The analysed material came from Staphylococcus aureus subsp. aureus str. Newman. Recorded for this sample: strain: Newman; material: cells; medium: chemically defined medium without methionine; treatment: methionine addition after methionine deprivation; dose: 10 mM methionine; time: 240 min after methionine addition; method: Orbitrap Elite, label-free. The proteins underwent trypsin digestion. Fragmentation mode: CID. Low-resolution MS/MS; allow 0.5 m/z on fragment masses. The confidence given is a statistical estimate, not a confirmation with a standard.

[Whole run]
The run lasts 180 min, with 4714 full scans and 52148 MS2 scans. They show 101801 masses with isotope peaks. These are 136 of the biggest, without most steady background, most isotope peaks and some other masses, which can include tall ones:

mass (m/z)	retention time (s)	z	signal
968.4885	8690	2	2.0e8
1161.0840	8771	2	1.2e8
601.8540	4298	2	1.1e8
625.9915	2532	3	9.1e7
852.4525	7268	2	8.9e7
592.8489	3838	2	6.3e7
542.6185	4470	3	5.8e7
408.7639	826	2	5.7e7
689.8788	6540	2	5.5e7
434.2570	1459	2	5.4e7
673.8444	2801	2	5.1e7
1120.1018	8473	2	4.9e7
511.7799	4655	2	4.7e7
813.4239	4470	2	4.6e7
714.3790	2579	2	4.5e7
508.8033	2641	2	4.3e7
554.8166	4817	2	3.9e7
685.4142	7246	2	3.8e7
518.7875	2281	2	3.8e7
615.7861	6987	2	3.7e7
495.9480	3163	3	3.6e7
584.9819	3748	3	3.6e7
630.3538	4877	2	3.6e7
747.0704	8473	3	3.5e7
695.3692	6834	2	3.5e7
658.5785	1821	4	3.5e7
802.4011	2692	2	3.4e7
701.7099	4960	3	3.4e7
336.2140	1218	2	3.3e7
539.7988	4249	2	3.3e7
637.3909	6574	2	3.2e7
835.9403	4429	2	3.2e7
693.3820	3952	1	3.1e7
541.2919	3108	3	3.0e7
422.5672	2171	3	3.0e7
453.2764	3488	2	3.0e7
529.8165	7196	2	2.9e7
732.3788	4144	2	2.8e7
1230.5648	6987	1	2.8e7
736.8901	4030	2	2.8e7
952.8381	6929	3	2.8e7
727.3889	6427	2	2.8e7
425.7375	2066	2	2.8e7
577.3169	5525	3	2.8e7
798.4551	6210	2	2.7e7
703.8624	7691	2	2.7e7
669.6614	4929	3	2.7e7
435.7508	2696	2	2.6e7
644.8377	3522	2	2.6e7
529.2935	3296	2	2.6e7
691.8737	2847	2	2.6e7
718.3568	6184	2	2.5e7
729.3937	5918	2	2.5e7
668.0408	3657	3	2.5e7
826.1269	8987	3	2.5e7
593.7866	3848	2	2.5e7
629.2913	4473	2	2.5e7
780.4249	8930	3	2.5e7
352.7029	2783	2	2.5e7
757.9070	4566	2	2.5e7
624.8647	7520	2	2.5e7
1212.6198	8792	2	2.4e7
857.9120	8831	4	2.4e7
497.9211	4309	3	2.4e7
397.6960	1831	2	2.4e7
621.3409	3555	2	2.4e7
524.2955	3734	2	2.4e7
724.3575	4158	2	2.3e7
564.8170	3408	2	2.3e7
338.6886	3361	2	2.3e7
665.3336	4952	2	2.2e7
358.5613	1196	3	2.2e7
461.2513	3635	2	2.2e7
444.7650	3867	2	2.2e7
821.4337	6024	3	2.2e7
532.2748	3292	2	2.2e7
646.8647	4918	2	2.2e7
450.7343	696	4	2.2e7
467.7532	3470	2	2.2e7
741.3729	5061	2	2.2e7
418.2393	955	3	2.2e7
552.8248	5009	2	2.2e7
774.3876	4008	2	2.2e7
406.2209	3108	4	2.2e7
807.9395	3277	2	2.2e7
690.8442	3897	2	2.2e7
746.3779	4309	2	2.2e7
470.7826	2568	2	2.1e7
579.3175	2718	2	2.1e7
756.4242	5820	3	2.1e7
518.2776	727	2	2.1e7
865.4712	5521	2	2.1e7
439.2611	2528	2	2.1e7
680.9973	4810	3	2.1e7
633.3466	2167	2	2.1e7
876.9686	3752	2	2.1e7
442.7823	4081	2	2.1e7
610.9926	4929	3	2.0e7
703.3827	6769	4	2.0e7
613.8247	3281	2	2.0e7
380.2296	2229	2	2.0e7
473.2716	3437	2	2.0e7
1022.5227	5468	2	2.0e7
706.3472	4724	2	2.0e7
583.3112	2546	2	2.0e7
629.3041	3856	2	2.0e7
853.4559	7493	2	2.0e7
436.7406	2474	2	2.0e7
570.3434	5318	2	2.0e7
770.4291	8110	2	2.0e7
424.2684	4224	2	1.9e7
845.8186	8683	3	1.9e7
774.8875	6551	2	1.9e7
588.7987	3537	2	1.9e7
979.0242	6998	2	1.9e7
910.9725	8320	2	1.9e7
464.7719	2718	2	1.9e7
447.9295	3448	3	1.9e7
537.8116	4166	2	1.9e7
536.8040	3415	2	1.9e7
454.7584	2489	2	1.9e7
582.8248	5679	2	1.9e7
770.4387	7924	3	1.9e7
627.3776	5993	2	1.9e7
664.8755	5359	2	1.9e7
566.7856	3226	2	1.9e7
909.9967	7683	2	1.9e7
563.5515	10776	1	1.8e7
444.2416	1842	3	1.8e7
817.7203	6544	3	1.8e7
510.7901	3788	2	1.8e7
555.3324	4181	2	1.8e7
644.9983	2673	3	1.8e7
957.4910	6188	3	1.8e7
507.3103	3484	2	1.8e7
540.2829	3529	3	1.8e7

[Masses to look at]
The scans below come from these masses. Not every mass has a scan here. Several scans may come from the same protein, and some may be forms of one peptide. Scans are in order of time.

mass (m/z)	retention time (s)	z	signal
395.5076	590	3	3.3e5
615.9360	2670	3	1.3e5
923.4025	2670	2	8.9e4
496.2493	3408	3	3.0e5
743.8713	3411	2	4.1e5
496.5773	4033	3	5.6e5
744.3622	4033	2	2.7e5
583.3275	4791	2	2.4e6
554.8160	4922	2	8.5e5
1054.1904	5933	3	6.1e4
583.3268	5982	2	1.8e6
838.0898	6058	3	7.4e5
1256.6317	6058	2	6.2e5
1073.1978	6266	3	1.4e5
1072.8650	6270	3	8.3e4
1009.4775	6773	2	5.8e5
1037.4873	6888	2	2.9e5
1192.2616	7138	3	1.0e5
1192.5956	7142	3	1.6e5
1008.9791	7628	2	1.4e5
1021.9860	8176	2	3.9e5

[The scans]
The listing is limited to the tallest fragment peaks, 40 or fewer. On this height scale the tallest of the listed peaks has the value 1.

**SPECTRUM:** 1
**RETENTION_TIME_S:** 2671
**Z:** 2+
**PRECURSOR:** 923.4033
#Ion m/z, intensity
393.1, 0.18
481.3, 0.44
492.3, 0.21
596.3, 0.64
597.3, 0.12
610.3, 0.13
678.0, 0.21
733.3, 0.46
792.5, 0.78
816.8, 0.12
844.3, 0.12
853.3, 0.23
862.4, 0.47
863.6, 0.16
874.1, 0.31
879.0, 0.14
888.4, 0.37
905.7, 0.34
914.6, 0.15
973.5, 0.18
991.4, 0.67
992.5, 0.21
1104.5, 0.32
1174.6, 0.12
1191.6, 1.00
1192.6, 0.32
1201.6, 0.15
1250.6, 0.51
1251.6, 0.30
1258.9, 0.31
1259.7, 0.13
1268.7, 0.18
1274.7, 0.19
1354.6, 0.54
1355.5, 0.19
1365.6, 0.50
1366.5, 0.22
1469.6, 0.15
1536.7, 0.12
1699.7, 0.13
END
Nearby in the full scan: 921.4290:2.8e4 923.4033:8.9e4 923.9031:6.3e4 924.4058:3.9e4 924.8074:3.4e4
Match: VYNDYSIEEHN[Deamidated]GNYK, 0.98
From: Uncharacterized protein (NWMN_2270, A0A0H3KA57)
Fragment assignments:
481.3,y_4
596.3,y_5
733.3,y_6
862.4,y_7
991.4,y_8
1104.5,y_9
1191.6,y_10
1354.6,y_11
678.0,y_11(2+)
1469.6,y_12
792.5,y_13(2+)
874.1,y_14(2+)
492.3,b_4
1250.6,b_10
1365.6,b_11
1536.7,b_13
1699.7,b_14
844.3,y_7-H2O
1174.6,y_10-NH3
914.6,precursor-H2O(2+)
597.3,y_5+i
863.6,y_7+i
992.5,y_8+i
1192.6,y_10+i
1251.6,b_10+i
1355.5,y_11+i
1366.5,b_11+i

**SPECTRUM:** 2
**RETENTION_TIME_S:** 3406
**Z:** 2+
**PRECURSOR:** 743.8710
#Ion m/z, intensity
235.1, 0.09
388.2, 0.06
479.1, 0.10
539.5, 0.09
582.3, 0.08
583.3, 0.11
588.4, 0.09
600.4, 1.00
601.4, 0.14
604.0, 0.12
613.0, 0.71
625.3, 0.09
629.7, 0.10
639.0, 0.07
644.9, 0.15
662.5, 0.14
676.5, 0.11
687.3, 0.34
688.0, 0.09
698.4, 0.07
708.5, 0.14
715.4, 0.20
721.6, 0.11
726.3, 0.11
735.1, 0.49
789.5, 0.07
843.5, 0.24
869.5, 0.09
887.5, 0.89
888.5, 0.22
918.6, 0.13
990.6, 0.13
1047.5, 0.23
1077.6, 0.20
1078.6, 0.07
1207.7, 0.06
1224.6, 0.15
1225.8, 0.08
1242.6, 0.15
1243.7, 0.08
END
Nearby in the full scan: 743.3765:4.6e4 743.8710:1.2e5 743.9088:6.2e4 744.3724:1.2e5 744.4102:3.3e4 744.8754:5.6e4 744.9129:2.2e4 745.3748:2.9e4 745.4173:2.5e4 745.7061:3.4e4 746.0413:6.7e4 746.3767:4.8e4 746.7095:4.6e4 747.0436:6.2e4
Match: YVFSFKDPNANGK, 0.99
From: Uncharacterized protein (NWMN_2270, A0A0H3KA57)
Fragment assignments:
600.4,y_6
715.4,y_7
843.5,y_8
990.6,y_9
1077.6,y_10
539.5,y_10(2+)
1224.6,y_11
613.0,y_11(2+)
662.5,y_12(2+)
887.5,b_7
582.3,y_6-H2O
583.3,y_6-NH3
698.4,y_7-NH3
1207.7,y_11-NH3
604.0,y_11-H2O(2+)
479.1,b_4-H2O
869.5,b_7-H2O
235.1,a_2
735.1,precursor-H2O(2+)
601.4,y_6+i
888.5,b_7+i
1078.6,y_10+i
1225.8,y_11+i

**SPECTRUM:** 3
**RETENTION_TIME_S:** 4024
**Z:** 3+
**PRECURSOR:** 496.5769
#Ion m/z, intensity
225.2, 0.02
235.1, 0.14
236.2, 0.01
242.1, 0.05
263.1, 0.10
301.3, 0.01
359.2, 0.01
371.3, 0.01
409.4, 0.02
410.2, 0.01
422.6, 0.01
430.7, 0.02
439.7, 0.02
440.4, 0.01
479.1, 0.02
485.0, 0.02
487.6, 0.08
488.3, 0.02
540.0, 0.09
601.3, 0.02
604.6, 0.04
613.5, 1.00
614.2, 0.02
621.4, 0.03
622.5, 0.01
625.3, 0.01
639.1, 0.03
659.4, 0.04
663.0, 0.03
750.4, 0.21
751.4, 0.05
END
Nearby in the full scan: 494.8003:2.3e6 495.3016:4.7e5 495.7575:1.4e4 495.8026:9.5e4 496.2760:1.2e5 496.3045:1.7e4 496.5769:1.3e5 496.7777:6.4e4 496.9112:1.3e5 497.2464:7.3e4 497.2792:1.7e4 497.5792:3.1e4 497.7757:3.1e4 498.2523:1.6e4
Match: YVFSFKDPNAN[Deamidated]GK, 0.65; else YVFSFKDPN[Deamidated]ANGK, 0.20
From: Uncharacterized protein (NWMN_2270, A0A0H3KA57), if the peptide is right
Fragment assignments for the leading candidate:
601.3,y_6
540.0,y_10(2+)
613.5,y_11(2+)
263.1,b_2
479.1,b_4-H2O
235.1,a_2
487.6,y_9-H2O(2+) or y_9-NH3(2+)

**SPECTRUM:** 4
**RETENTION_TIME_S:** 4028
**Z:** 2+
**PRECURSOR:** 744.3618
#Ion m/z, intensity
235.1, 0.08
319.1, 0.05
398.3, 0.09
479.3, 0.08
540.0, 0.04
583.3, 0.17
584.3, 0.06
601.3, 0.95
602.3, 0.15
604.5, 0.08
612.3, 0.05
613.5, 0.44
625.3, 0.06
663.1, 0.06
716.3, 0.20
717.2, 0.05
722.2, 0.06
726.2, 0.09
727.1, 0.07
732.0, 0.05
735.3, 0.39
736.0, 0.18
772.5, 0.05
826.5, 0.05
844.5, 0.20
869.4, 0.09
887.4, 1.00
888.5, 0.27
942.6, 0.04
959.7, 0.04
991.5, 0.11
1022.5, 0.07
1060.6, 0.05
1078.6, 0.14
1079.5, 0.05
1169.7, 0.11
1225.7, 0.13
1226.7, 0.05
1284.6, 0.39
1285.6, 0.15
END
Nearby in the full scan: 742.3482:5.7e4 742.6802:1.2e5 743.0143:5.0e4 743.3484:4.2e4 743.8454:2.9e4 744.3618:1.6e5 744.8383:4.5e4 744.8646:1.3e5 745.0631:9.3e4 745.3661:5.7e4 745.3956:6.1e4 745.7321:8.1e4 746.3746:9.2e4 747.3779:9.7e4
Match: YVFSFKDPNAN[Deamidated]GK, 0.98
From: Uncharacterized protein (NWMN_2270, A0A0H3KA57)
Fragment assignments:
319.1,y_3
601.3,y_6
716.3,y_7
844.5,y_8
991.5,y_9
1078.6,y_10
540.0,y_10(2+)
1225.7,y_11
613.5,y_11(2+)
663.1,y_12(2+)
772.5,b_6
887.4,b_7
1169.7,b_10
1284.6,b_11
583.3,y_6-H2O
826.5,y_8-H2O
1060.6,y_10-H2O
604.5,y_11-H2O(2+)
479.3,b_4-H2O
869.4,b_7-H2O
235.1,a_2
735.3,precursor-H2O(2+)
602.3,y_6+i
717.2,y_7+i
888.5,b_7+i
1079.5,y_10+i
1226.7,y_11+i
1285.6,b_11+i

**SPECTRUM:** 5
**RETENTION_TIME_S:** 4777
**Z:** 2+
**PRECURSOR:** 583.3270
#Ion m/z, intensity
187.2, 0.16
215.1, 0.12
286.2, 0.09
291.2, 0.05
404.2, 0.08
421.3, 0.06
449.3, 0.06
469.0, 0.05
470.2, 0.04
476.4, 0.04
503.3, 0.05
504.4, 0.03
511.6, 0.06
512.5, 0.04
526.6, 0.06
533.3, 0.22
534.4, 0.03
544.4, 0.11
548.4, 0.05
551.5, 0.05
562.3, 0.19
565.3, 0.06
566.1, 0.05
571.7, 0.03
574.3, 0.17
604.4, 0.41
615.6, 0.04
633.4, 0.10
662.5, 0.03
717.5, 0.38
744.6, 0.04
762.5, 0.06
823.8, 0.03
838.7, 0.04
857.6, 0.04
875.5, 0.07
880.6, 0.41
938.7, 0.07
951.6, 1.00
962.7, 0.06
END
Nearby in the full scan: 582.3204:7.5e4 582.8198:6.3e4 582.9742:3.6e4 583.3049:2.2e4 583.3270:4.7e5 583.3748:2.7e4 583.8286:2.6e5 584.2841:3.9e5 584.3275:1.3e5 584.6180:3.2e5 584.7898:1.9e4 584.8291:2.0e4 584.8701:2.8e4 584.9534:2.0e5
Match: unknown

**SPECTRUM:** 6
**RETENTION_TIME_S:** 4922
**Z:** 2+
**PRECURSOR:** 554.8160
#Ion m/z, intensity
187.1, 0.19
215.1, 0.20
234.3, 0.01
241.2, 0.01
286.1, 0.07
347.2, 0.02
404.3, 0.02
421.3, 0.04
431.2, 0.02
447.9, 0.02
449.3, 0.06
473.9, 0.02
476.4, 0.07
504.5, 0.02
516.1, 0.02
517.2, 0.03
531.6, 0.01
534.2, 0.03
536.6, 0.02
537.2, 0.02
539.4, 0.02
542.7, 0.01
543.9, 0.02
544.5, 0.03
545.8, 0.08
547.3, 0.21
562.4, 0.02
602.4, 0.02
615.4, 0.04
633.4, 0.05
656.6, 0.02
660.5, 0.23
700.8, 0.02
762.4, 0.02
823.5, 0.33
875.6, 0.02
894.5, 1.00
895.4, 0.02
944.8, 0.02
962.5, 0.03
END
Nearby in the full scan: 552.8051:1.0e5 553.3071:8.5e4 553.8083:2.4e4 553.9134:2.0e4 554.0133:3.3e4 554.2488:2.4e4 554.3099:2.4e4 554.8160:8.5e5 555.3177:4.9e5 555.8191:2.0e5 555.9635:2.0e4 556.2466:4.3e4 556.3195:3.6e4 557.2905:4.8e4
Match: TLAYLAELSK, 0.99
From: Glyceraldehyde-3-phosphate dehydrogenase (gapA, P0A038)
Fragment assignments:
476.4,y_4
547.3,y_5
660.5,y_6
823.5,y_7
894.5,y_8
215.1,b_2
286.1,b_3
449.3,b_4
633.4,b_6
875.6,b_8
962.5,b_9
431.2,b_4-H2O
544.5,b_5-H2O
615.4,b_6-H2O
187.1,a_2
421.3,a_4
545.8,precursor-H2O(2+)
895.4,y_8+i

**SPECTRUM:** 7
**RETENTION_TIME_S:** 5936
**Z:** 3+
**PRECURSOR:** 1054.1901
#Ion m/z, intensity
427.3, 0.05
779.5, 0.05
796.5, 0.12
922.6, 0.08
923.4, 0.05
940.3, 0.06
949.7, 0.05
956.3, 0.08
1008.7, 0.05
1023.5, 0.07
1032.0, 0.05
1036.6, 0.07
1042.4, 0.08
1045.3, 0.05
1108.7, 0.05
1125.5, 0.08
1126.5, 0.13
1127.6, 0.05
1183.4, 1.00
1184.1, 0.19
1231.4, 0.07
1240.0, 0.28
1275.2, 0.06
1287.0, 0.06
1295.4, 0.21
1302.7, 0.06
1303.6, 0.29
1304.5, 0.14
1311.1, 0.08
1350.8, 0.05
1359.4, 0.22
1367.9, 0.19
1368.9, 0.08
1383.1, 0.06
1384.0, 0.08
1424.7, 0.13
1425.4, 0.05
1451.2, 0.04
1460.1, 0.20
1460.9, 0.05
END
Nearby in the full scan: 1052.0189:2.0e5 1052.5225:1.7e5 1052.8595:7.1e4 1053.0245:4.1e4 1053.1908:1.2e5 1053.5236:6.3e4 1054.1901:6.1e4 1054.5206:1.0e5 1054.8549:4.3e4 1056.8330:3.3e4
Match: NQALQQLPNFQTALNAANN[Deamidated]EANKFGSNNK, 0.15; else NQALQQLPN[Deamidated]FQTALNAANNEANKFGSNNK, 0.15; else NQALQQLPNFQTALN[Deamidated]AANNEANKFGSNNK, 0.10; else NQALQQLPNFQTALNAANNEAN[Deamidated]KFGSNNK, 0.10
From: Uncharacterized protein (NWMN_2270, A0A0H3KA57), if the peptide is right
Fragment assignments for the leading candidate:
1108.7,y_10
940.3,y_18(2+)
1183.4,y_22(2+)
1240.0,y_23(2+)
1303.6,y_24(2+)
1367.9,y_25(2+)
1424.7,y_26(2+)
1460.1,y_27(2+)
427.3,b_4
796.5,b_7
1184.1,b_22(2+)
1125.5,y_21-H2O(2+)
779.5,b_7-NH3

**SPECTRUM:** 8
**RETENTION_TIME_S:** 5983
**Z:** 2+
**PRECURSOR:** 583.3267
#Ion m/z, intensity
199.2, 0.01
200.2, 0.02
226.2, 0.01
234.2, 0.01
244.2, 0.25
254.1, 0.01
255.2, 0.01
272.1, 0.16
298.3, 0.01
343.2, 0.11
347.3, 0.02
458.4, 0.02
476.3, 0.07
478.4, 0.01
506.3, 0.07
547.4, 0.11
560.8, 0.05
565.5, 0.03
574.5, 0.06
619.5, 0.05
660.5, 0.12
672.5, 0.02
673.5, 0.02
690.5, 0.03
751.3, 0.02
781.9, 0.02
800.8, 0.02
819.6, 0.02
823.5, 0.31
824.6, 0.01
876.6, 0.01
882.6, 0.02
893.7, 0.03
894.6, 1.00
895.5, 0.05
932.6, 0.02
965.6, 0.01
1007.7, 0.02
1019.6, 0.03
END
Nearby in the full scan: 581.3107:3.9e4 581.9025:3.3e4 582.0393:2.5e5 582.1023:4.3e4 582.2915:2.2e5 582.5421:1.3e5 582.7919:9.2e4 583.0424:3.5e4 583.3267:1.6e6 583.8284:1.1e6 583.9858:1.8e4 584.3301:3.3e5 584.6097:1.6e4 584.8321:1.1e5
Compared with scan 6, the neutral mass is about 57.02 Da heavier. Shared peaks include scan 6's y_4, y_5, y_6, y_7 and y_8. Moved by the same mass: that scan's b_2 to 272.1, b_3 to 343.2, b_4 to 506.3, b_6 to 690.5, b_8 to 932.6.
Match: [Carbamidomethyl]-TLAYLAELSK, 0.70
From: Glyceraldehyde-3-phosphate dehydrogenase (gapA, P0A038), if the peptide is right
Fragment assignments:
234.2,y_2
347.3,y_3
476.3,y_4
547.4,y_5
660.5,y_6
823.5,y_7
894.6,y_8
272.1,b_2
343.2,b_3
506.3,b_4
619.5,b_5
690.5,b_6
819.6,b_7
932.6,b_8
1019.6,b_9
672.5,b_6-H2O
244.2,a_2
574.5,precursor-H2O(2+)
824.6,y_7+i
895.5,y_8+i

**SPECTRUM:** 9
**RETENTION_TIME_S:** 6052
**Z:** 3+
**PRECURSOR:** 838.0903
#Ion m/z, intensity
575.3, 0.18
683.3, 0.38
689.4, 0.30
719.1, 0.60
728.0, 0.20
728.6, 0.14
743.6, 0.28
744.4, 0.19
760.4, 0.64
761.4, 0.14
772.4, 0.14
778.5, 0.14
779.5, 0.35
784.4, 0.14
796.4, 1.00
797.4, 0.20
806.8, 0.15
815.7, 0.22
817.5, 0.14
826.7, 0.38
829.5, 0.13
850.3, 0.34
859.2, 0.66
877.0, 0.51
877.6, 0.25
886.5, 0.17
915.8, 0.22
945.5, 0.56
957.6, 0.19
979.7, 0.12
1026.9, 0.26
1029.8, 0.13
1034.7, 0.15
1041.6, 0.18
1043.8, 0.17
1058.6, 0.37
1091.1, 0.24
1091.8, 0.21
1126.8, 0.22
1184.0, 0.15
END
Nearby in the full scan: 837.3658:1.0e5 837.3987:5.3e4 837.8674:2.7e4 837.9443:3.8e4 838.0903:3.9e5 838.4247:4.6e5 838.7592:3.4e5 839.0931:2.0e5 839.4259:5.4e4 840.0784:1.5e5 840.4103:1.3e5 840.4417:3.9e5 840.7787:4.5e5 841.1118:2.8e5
Match: NQALQQLPNFQTALNAANNEANK, 0.90
From: Uncharacterized protein (NWMN_2270, A0A0H3KA57)
Fragment assignments:
575.3,y_5
689.4,y_6
760.4,y_7
945.5,y_9
1058.6,y_10
859.2,y_16(2+)
979.7,y_18(2+)
1043.8,y_19(2+)
683.3,b_6
796.4,b_7
728.0,b_13(2+)
784.4,b_14(2+)
877.0,b_16(2+)
1026.9,b_19(2+)
1041.6,y_10-NH3
1034.7,y_19-H2O(2+)
778.5,b_7-H2O
779.5,b_7-NH3
719.1,b_13-H2O(2+)
1091.1,b_20(2+) or y_20-H2O(2+)
1126.8,b_21(2+) or y_21-H2O(2+)
761.4,y_7+i
797.4,b_7+i

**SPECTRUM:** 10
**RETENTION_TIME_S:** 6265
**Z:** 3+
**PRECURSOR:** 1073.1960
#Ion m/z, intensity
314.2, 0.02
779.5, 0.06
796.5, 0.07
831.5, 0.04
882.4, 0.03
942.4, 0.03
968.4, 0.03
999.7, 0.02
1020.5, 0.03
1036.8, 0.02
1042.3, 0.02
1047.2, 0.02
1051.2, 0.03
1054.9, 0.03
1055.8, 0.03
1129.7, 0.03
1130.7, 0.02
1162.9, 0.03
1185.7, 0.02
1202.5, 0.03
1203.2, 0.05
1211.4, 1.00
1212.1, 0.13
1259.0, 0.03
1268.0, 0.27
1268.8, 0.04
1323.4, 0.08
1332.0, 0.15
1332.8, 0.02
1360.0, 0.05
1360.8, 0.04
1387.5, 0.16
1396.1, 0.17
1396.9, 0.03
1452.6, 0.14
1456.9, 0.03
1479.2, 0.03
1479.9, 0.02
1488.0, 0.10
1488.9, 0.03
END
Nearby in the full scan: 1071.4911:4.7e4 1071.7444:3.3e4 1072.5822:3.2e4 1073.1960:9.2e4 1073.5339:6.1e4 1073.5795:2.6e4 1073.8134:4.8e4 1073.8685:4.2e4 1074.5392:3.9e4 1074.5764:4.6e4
Match: NQALQQLPNFQTALNAANNEANK[Carboxymethyl]FGSNNK, 0.30
From: Uncharacterized protein (NWMN_2270, A0A0H3KA57), if the peptide is right
Fragment assignments:
882.4,y_16(2+)
968.4,y_18(2+)
1162.9,y_21(2+)
1211.4,y_22(2+)
1332.0,y_24(2+)
1396.1,y_25(2+)
1452.6,y_26(2+)
1488.0,y_27(2+)
314.2,b_3
796.5,b_7
1020.5,y_9-NH3
779.5,b_7-NH3
1268.0,y_23(2+) or b_23-H2O(2+)
1387.5,y_25-H2O(2+) or y_25-NH3(2+)

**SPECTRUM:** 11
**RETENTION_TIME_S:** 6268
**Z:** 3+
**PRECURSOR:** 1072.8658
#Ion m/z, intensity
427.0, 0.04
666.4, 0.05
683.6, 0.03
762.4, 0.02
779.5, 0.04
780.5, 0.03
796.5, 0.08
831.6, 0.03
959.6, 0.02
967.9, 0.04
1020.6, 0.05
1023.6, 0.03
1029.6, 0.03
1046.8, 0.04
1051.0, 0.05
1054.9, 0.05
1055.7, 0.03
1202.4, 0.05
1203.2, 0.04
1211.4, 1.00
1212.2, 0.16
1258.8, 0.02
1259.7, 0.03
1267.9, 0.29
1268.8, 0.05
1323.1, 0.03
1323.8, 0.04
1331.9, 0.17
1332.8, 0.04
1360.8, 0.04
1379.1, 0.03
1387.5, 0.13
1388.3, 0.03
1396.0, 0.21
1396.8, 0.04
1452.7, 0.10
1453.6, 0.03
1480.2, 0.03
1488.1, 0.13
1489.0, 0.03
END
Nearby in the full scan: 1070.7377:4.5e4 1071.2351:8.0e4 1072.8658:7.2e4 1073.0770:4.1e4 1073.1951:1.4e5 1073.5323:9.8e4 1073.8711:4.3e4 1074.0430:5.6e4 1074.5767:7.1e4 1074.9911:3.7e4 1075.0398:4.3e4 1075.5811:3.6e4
Match: NQALQQLPNFQTALNAANNEANK[Carbamidomethyl]FGSNNK, 0.20; else NQALQQLPNFQTALNAANNE[Carbamidomethyl]ANKFGSNNK, 0.10
From: Uncharacterized protein (NWMN_2270, A0A0H3KA57), if the peptide is right
Fragment assignments for the leading candidate:
1211.4,y_22(2+)
1267.9,y_23(2+)
1331.9,y_24(2+)
1396.0,y_25(2+)
1452.7,y_26(2+)
1488.1,y_27(2+)
683.6,b_6
796.5,b_7
1258.8,y_23-H2O(2+)
779.5,b_7-NH3
780.5,b_7-NH3+i

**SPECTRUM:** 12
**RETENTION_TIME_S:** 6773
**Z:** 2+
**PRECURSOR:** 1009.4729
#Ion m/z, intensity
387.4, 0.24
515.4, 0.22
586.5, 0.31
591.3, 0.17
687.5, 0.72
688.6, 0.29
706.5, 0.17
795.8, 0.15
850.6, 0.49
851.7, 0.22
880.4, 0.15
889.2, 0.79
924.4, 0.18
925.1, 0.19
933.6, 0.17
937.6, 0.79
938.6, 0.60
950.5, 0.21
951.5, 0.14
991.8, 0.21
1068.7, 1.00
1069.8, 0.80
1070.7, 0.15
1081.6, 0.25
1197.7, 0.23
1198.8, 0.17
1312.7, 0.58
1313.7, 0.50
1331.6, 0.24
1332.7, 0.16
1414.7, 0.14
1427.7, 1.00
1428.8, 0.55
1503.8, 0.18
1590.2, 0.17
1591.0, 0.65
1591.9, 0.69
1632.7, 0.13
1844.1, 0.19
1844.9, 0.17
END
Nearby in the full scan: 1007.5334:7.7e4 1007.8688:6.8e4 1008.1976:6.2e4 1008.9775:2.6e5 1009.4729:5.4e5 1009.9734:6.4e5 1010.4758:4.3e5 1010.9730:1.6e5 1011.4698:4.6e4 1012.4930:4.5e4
Match: VAAWYDN[Deamidated]EMSYTAQLVR, 0.95
From: Glyceraldehyde-3-phosphate dehydrogenase (gapA, P0A038)
Fragment assignments:
387.4,y_3
515.4,y_4
586.5,y_5
687.5,y_6
850.6,y_7
937.6,y_8
1068.7,y_9
1197.7,y_10
1312.7,y_11
1427.7,y_12
1591.0,y_13
795.8,y_13(2+)
889.2,y_14(2+)
924.4,y_15(2+)
591.3,b_5
706.5,b_6
950.5,b_8
1081.6,b_9
1331.6,b_11
1503.8,b_13
933.6,b_8-NH3
1414.7,b_12-H2O
688.6,y_6+i
851.7,y_7+i
938.6,y_8+i
951.5,b_8+i
1069.8,y_9+i
1198.8,y_10+i
1313.7,y_11+i
1332.7,b_11+i
1428.8,y_12+i
1591.9,y_13+i

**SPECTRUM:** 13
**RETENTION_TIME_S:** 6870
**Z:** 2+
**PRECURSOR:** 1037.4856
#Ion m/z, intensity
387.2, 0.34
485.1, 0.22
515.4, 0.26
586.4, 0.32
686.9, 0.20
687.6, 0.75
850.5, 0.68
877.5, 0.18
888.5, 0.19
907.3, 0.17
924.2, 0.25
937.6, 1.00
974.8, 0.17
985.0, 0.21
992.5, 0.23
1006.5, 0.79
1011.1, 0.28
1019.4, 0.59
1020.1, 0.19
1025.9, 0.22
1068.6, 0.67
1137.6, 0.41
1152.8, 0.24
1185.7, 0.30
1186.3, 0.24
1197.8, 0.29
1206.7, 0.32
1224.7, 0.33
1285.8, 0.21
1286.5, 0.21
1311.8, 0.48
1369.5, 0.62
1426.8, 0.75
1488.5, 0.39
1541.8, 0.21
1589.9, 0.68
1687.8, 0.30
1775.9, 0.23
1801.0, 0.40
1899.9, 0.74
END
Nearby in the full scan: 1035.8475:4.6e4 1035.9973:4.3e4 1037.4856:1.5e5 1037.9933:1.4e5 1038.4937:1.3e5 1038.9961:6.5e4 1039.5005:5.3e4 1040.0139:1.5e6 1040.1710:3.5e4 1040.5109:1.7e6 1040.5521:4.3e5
Against scan 12, this peptide measures about 56.03 Da heavier. The peaks in common include that scan's y_4, y_5, y_6, y_7, y_8, y_9, y_10 and y_15(2+). Moved by the same mass: scan 12's b_8 to 1006.5, b_9 to 1137.6.
Match: [Carbamidomethyl]-VAAWYDNEMSYTAQLVR, 0.75
From: Glyceraldehyde-3-phosphate dehydrogenase (gapA, P0A038), if the peptide is right
Fragment assignments:
387.2,y_3
515.4,y_4
586.4,y_5
687.6,y_6
850.5,y_7
937.6,y_8
1068.6,y_9
1197.8,y_10
1311.8,y_11
1426.8,y_12
1589.9,y_13
1775.9,y_14
888.5,y_14(2+)
924.2,y_15(2+)
485.1,b_4
877.5,b_7
1006.5,b_8
1137.6,b_9
1224.7,b_10
1488.5,b_12
1687.8,b_14
1801.0,b_15
1899.9,b_16
1206.7,b_10-H2O
1369.5,b_11-H2O
1541.8,b_13-H2O

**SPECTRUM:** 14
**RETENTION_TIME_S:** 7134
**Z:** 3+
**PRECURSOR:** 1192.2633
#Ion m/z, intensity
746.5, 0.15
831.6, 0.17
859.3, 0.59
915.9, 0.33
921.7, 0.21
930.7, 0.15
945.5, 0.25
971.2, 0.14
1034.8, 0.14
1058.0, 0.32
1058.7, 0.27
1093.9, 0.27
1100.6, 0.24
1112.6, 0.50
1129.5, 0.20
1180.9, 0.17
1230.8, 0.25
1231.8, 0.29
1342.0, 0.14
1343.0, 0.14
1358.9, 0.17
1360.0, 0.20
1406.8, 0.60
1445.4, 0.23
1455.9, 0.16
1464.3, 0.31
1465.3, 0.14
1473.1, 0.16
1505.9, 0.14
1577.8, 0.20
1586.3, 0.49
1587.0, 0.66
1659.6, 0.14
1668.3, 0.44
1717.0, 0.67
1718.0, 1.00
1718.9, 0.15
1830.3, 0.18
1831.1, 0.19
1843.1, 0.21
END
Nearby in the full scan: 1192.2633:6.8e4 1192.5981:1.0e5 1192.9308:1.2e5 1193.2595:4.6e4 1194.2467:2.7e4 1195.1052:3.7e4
Match: QIYPFNGNKNQALQQLPN[Deamidated]FQTALNAANNEANK, 0.45; else QIYPFNGNKNQALQQLPNFQ[Deamidated]TALNAANNEANK, 0.15; else QIYPFNGN[Deamidated]KNQALQQLPNFQTALNAANNEANK, 0.05
From: Uncharacterized protein (NWMN_2270, A0A0H3KA57), if the peptide is right
Fragment assignments for the leading candidate:
831.6,y_8
945.5,y_9
1058.7,y_10
1129.5,y_11
1230.8,y_12
1358.9,y_13
1505.9,y_14
1718.0,y_16
859.3,y_16(2+)
915.9,y_17(2+)
1406.8,y_26(2+)
1058.0,y_29(3+)
971.2,y_18-H2O(2+)
746.5,b_6-NH3
1718.9,y_16+i

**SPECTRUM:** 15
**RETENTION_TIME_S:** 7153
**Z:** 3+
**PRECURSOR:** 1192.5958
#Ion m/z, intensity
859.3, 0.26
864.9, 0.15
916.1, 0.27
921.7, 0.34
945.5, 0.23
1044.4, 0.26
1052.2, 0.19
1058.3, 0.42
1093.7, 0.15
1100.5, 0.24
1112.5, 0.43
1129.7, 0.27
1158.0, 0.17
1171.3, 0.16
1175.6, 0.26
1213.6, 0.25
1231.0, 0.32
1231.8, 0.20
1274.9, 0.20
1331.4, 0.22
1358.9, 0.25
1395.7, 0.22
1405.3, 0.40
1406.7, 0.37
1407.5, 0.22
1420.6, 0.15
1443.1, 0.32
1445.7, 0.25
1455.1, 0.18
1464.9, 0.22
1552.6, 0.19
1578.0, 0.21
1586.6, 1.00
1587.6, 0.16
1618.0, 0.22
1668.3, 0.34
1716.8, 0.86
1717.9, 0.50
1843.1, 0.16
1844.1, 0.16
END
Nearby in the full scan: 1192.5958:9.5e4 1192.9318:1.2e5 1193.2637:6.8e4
Match: QIYPFNGNKNQALQQLPN[Deamidated]FQTALNAANNEANK selected as M+1, 0.35; else QIYPFNGNKN[Deamidated]QALQQLPNFQTALNAANNEANK selected as M+1, 0.10; else QIYPFNGN[Deamidated]KNQALQQLPNFQTALNAANNEANK selected as M+1, 0.10; else QIYPFN[Deamidated]GNKNQALQQLPNFQTALNAANNEANK selected as M+1, 0.10
From: Uncharacterized protein (NWMN_2270, A0A0H3KA57), if the peptide is right
Fragment assignments for the leading candidate:
945.5,y_9
1058.3,y_10
1129.7,y_11
1231.0,y_12
1358.9,y_13
916.1,y_17(2+)
1044.4,y_19(2+)
1406.7,y_26(2+)
1231.8,y_12+i

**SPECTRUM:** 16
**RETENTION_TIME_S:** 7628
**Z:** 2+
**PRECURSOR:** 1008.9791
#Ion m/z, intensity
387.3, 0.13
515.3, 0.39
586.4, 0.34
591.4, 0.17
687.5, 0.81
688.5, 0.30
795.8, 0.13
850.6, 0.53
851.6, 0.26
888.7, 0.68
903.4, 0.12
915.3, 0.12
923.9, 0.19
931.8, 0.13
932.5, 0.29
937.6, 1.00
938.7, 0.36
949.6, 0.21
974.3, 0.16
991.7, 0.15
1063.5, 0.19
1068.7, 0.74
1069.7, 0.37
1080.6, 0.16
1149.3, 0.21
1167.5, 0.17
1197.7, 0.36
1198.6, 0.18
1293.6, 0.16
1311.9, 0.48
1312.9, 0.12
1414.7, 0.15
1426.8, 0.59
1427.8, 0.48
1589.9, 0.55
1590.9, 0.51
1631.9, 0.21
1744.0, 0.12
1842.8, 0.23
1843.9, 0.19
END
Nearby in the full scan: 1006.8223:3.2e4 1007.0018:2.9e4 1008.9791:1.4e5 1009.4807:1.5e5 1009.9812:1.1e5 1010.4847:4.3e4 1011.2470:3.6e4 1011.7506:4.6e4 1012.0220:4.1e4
Against scan 12, this peptide measures about 0.99 Da lighter. Recurring here: that scan's y_5, y_6, y_7, y_8, y_9, y_10, y_13(2+) and y_14(2+).
Match: VAAWYDNEMSYTAQLVR, 0.99
From: Glyceraldehyde-3-phosphate dehydrogenase (gapA, P0A038)
Fragment assignments:
387.3,y_3
515.3,y_4
586.4,y_5
687.5,y_6
850.6,y_7
937.6,y_8
1068.7,y_9
1197.7,y_10
1311.9,y_11
1426.8,y_12
1589.9,y_13
795.8,y_13(2+)
888.7,y_14(2+)
591.4,b_5
949.6,b_8
1080.6,b_9
1167.5,b_10
1744.0,b_15
1293.6,y_11-H2O
915.3,y_15-H2O(2+)
932.5,b_8-NH3
1063.5,b_9-NH3
1414.7,b_12-NH3
688.5,y_6+i
851.6,y_7+i
938.7,y_8+i
1069.7,y_9+i
1198.6,y_10+i
1312.9,y_11+i
1427.8,y_12+i
1590.9,y_13+i

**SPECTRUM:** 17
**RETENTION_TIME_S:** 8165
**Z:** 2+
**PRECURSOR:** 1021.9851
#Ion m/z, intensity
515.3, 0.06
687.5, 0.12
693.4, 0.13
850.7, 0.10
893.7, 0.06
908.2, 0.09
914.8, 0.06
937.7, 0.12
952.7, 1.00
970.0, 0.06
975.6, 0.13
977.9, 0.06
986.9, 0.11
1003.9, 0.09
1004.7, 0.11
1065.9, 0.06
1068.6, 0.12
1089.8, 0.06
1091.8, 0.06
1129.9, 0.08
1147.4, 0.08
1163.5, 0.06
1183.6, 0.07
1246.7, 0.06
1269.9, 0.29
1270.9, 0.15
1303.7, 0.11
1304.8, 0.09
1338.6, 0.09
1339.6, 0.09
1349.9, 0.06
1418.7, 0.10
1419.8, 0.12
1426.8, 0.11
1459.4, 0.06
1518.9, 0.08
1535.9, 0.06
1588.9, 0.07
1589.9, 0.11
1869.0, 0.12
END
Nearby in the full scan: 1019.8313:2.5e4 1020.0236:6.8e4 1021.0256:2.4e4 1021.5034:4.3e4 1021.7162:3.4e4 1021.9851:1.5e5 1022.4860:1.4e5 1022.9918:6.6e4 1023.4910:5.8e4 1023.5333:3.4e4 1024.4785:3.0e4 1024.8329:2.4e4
Against scan 16, the neutral mass is about 26.01 Da heavier. Recurring here: scan 16's y_6, y_7, y_8, y_9, y_12 and y_13. Shifted by that mass: that scan's b_8 to 975.6.
Match: [Delta:H(2)C(2)]-VAAWYDNEMSYTAQLVR, 0.85
From: Glyceraldehyde-3-phosphate dehydrogenase (gapA, P0A038)
Fragment assignments:
687.5,y_6
850.7,y_7
937.7,y_8
1068.6,y_9
1426.8,y_12
1589.9,y_13
975.6,b_8
1869.0,b_16
1089.8,b_9-NH3
1338.6,b_11-H2O
1339.6,b_11-H2O+i

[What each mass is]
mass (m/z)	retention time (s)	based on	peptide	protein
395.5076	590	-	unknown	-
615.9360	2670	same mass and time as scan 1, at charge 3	VYNDYSIEEHN[Deamidated]GNYK	Uncharacterized protein (A0A0H3KA57)
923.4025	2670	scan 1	VYNDYSIEEHN[Deamidated]GNYK	Uncharacterized protein (A0A0H3KA57)
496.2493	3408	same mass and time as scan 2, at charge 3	YVFSFKDPNANGK	Uncharacterized protein (A0A0H3KA57)
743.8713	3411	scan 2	YVFSFKDPNANGK	Uncharacterized protein (A0A0H3KA57)
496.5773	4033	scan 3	YVFSFKDPNAN[Deamidated]GK (uncertain)	Uncharacterized protein (A0A0H3KA57), if the peptide is right
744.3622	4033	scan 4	YVFSFKDPNAN[Deamidated]GK	Uncharacterized protein (A0A0H3KA57)
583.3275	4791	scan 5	unknown	-
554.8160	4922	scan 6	TLAYLAELSK	gapA
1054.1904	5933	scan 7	NQALQQLPNFQTALNAANN[Deamidated]EANKFGSNNK (only a guess)	Uncharacterized protein (A0A0H3KA57), if the peptide is right
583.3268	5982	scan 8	[Carbamidomethyl]-TLAYLAELSK (uncertain)	gapA, if the peptide is right
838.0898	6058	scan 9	NQALQQLPNFQTALNAANNEANK	Uncharacterized protein (A0A0H3KA57)
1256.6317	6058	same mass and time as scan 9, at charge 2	NQALQQLPNFQTALNAANNEANK	Uncharacterized protein (A0A0H3KA57)
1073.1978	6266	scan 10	NQALQQLPNFQTALNAANNEANK[Carboxymethyl]FGSNNK (only a guess)	Uncharacterized protein (A0A0H3KA57), if the peptide is right
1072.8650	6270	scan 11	NQALQQLPNFQTALNAANNEANK[Carbamidomethyl]FGSNNK (only a guess)	Uncharacterized protein (A0A0H3KA57), if the peptide is right
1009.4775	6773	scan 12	VAAWYDN[Deamidated]EMSYTAQLVR	gapA
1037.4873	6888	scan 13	[Carbamidomethyl]-VAAWYDNEMSYTAQLVR (uncertain)	gapA, if the peptide is right
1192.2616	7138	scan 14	QIYPFNGNKNQALQQLPN[Deamidated]FQTALNAANNEANK (only a guess)	Uncharacterized protein (A0A0H3KA57), if the peptide is right
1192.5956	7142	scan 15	QIYPFNGNKNQALQQLPN[Deamidated]FQTALNAANNEANK selected as M+1 (only a guess)	Uncharacterized protein (A0A0H3KA57), if the peptide is right
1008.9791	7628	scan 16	VAAWYDNEMSYTAQLVR	gapA
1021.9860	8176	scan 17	[Delta:H(2)C(2)]-VAAWYDNEMSYTAQLVR	gapA

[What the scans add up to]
- Scans 1, 2, 4 and 9: 3 peptides of Uncharacterized protein (NWMN_2270, A0A0H3KA57). These scans cover residues 132-154 and 161-188 of its 209 residues. Scans 3, 7, 10, 11, 14 and 15 may belong here too.
- Scans 6, 12, 16 and 17: 2 peptides of Glyceraldehyde-3-phosphate dehydrogenase (gapA, P0A038). These scans cover residues 310-336 of its 336 residues. Scans 8 and 13 may belong here too.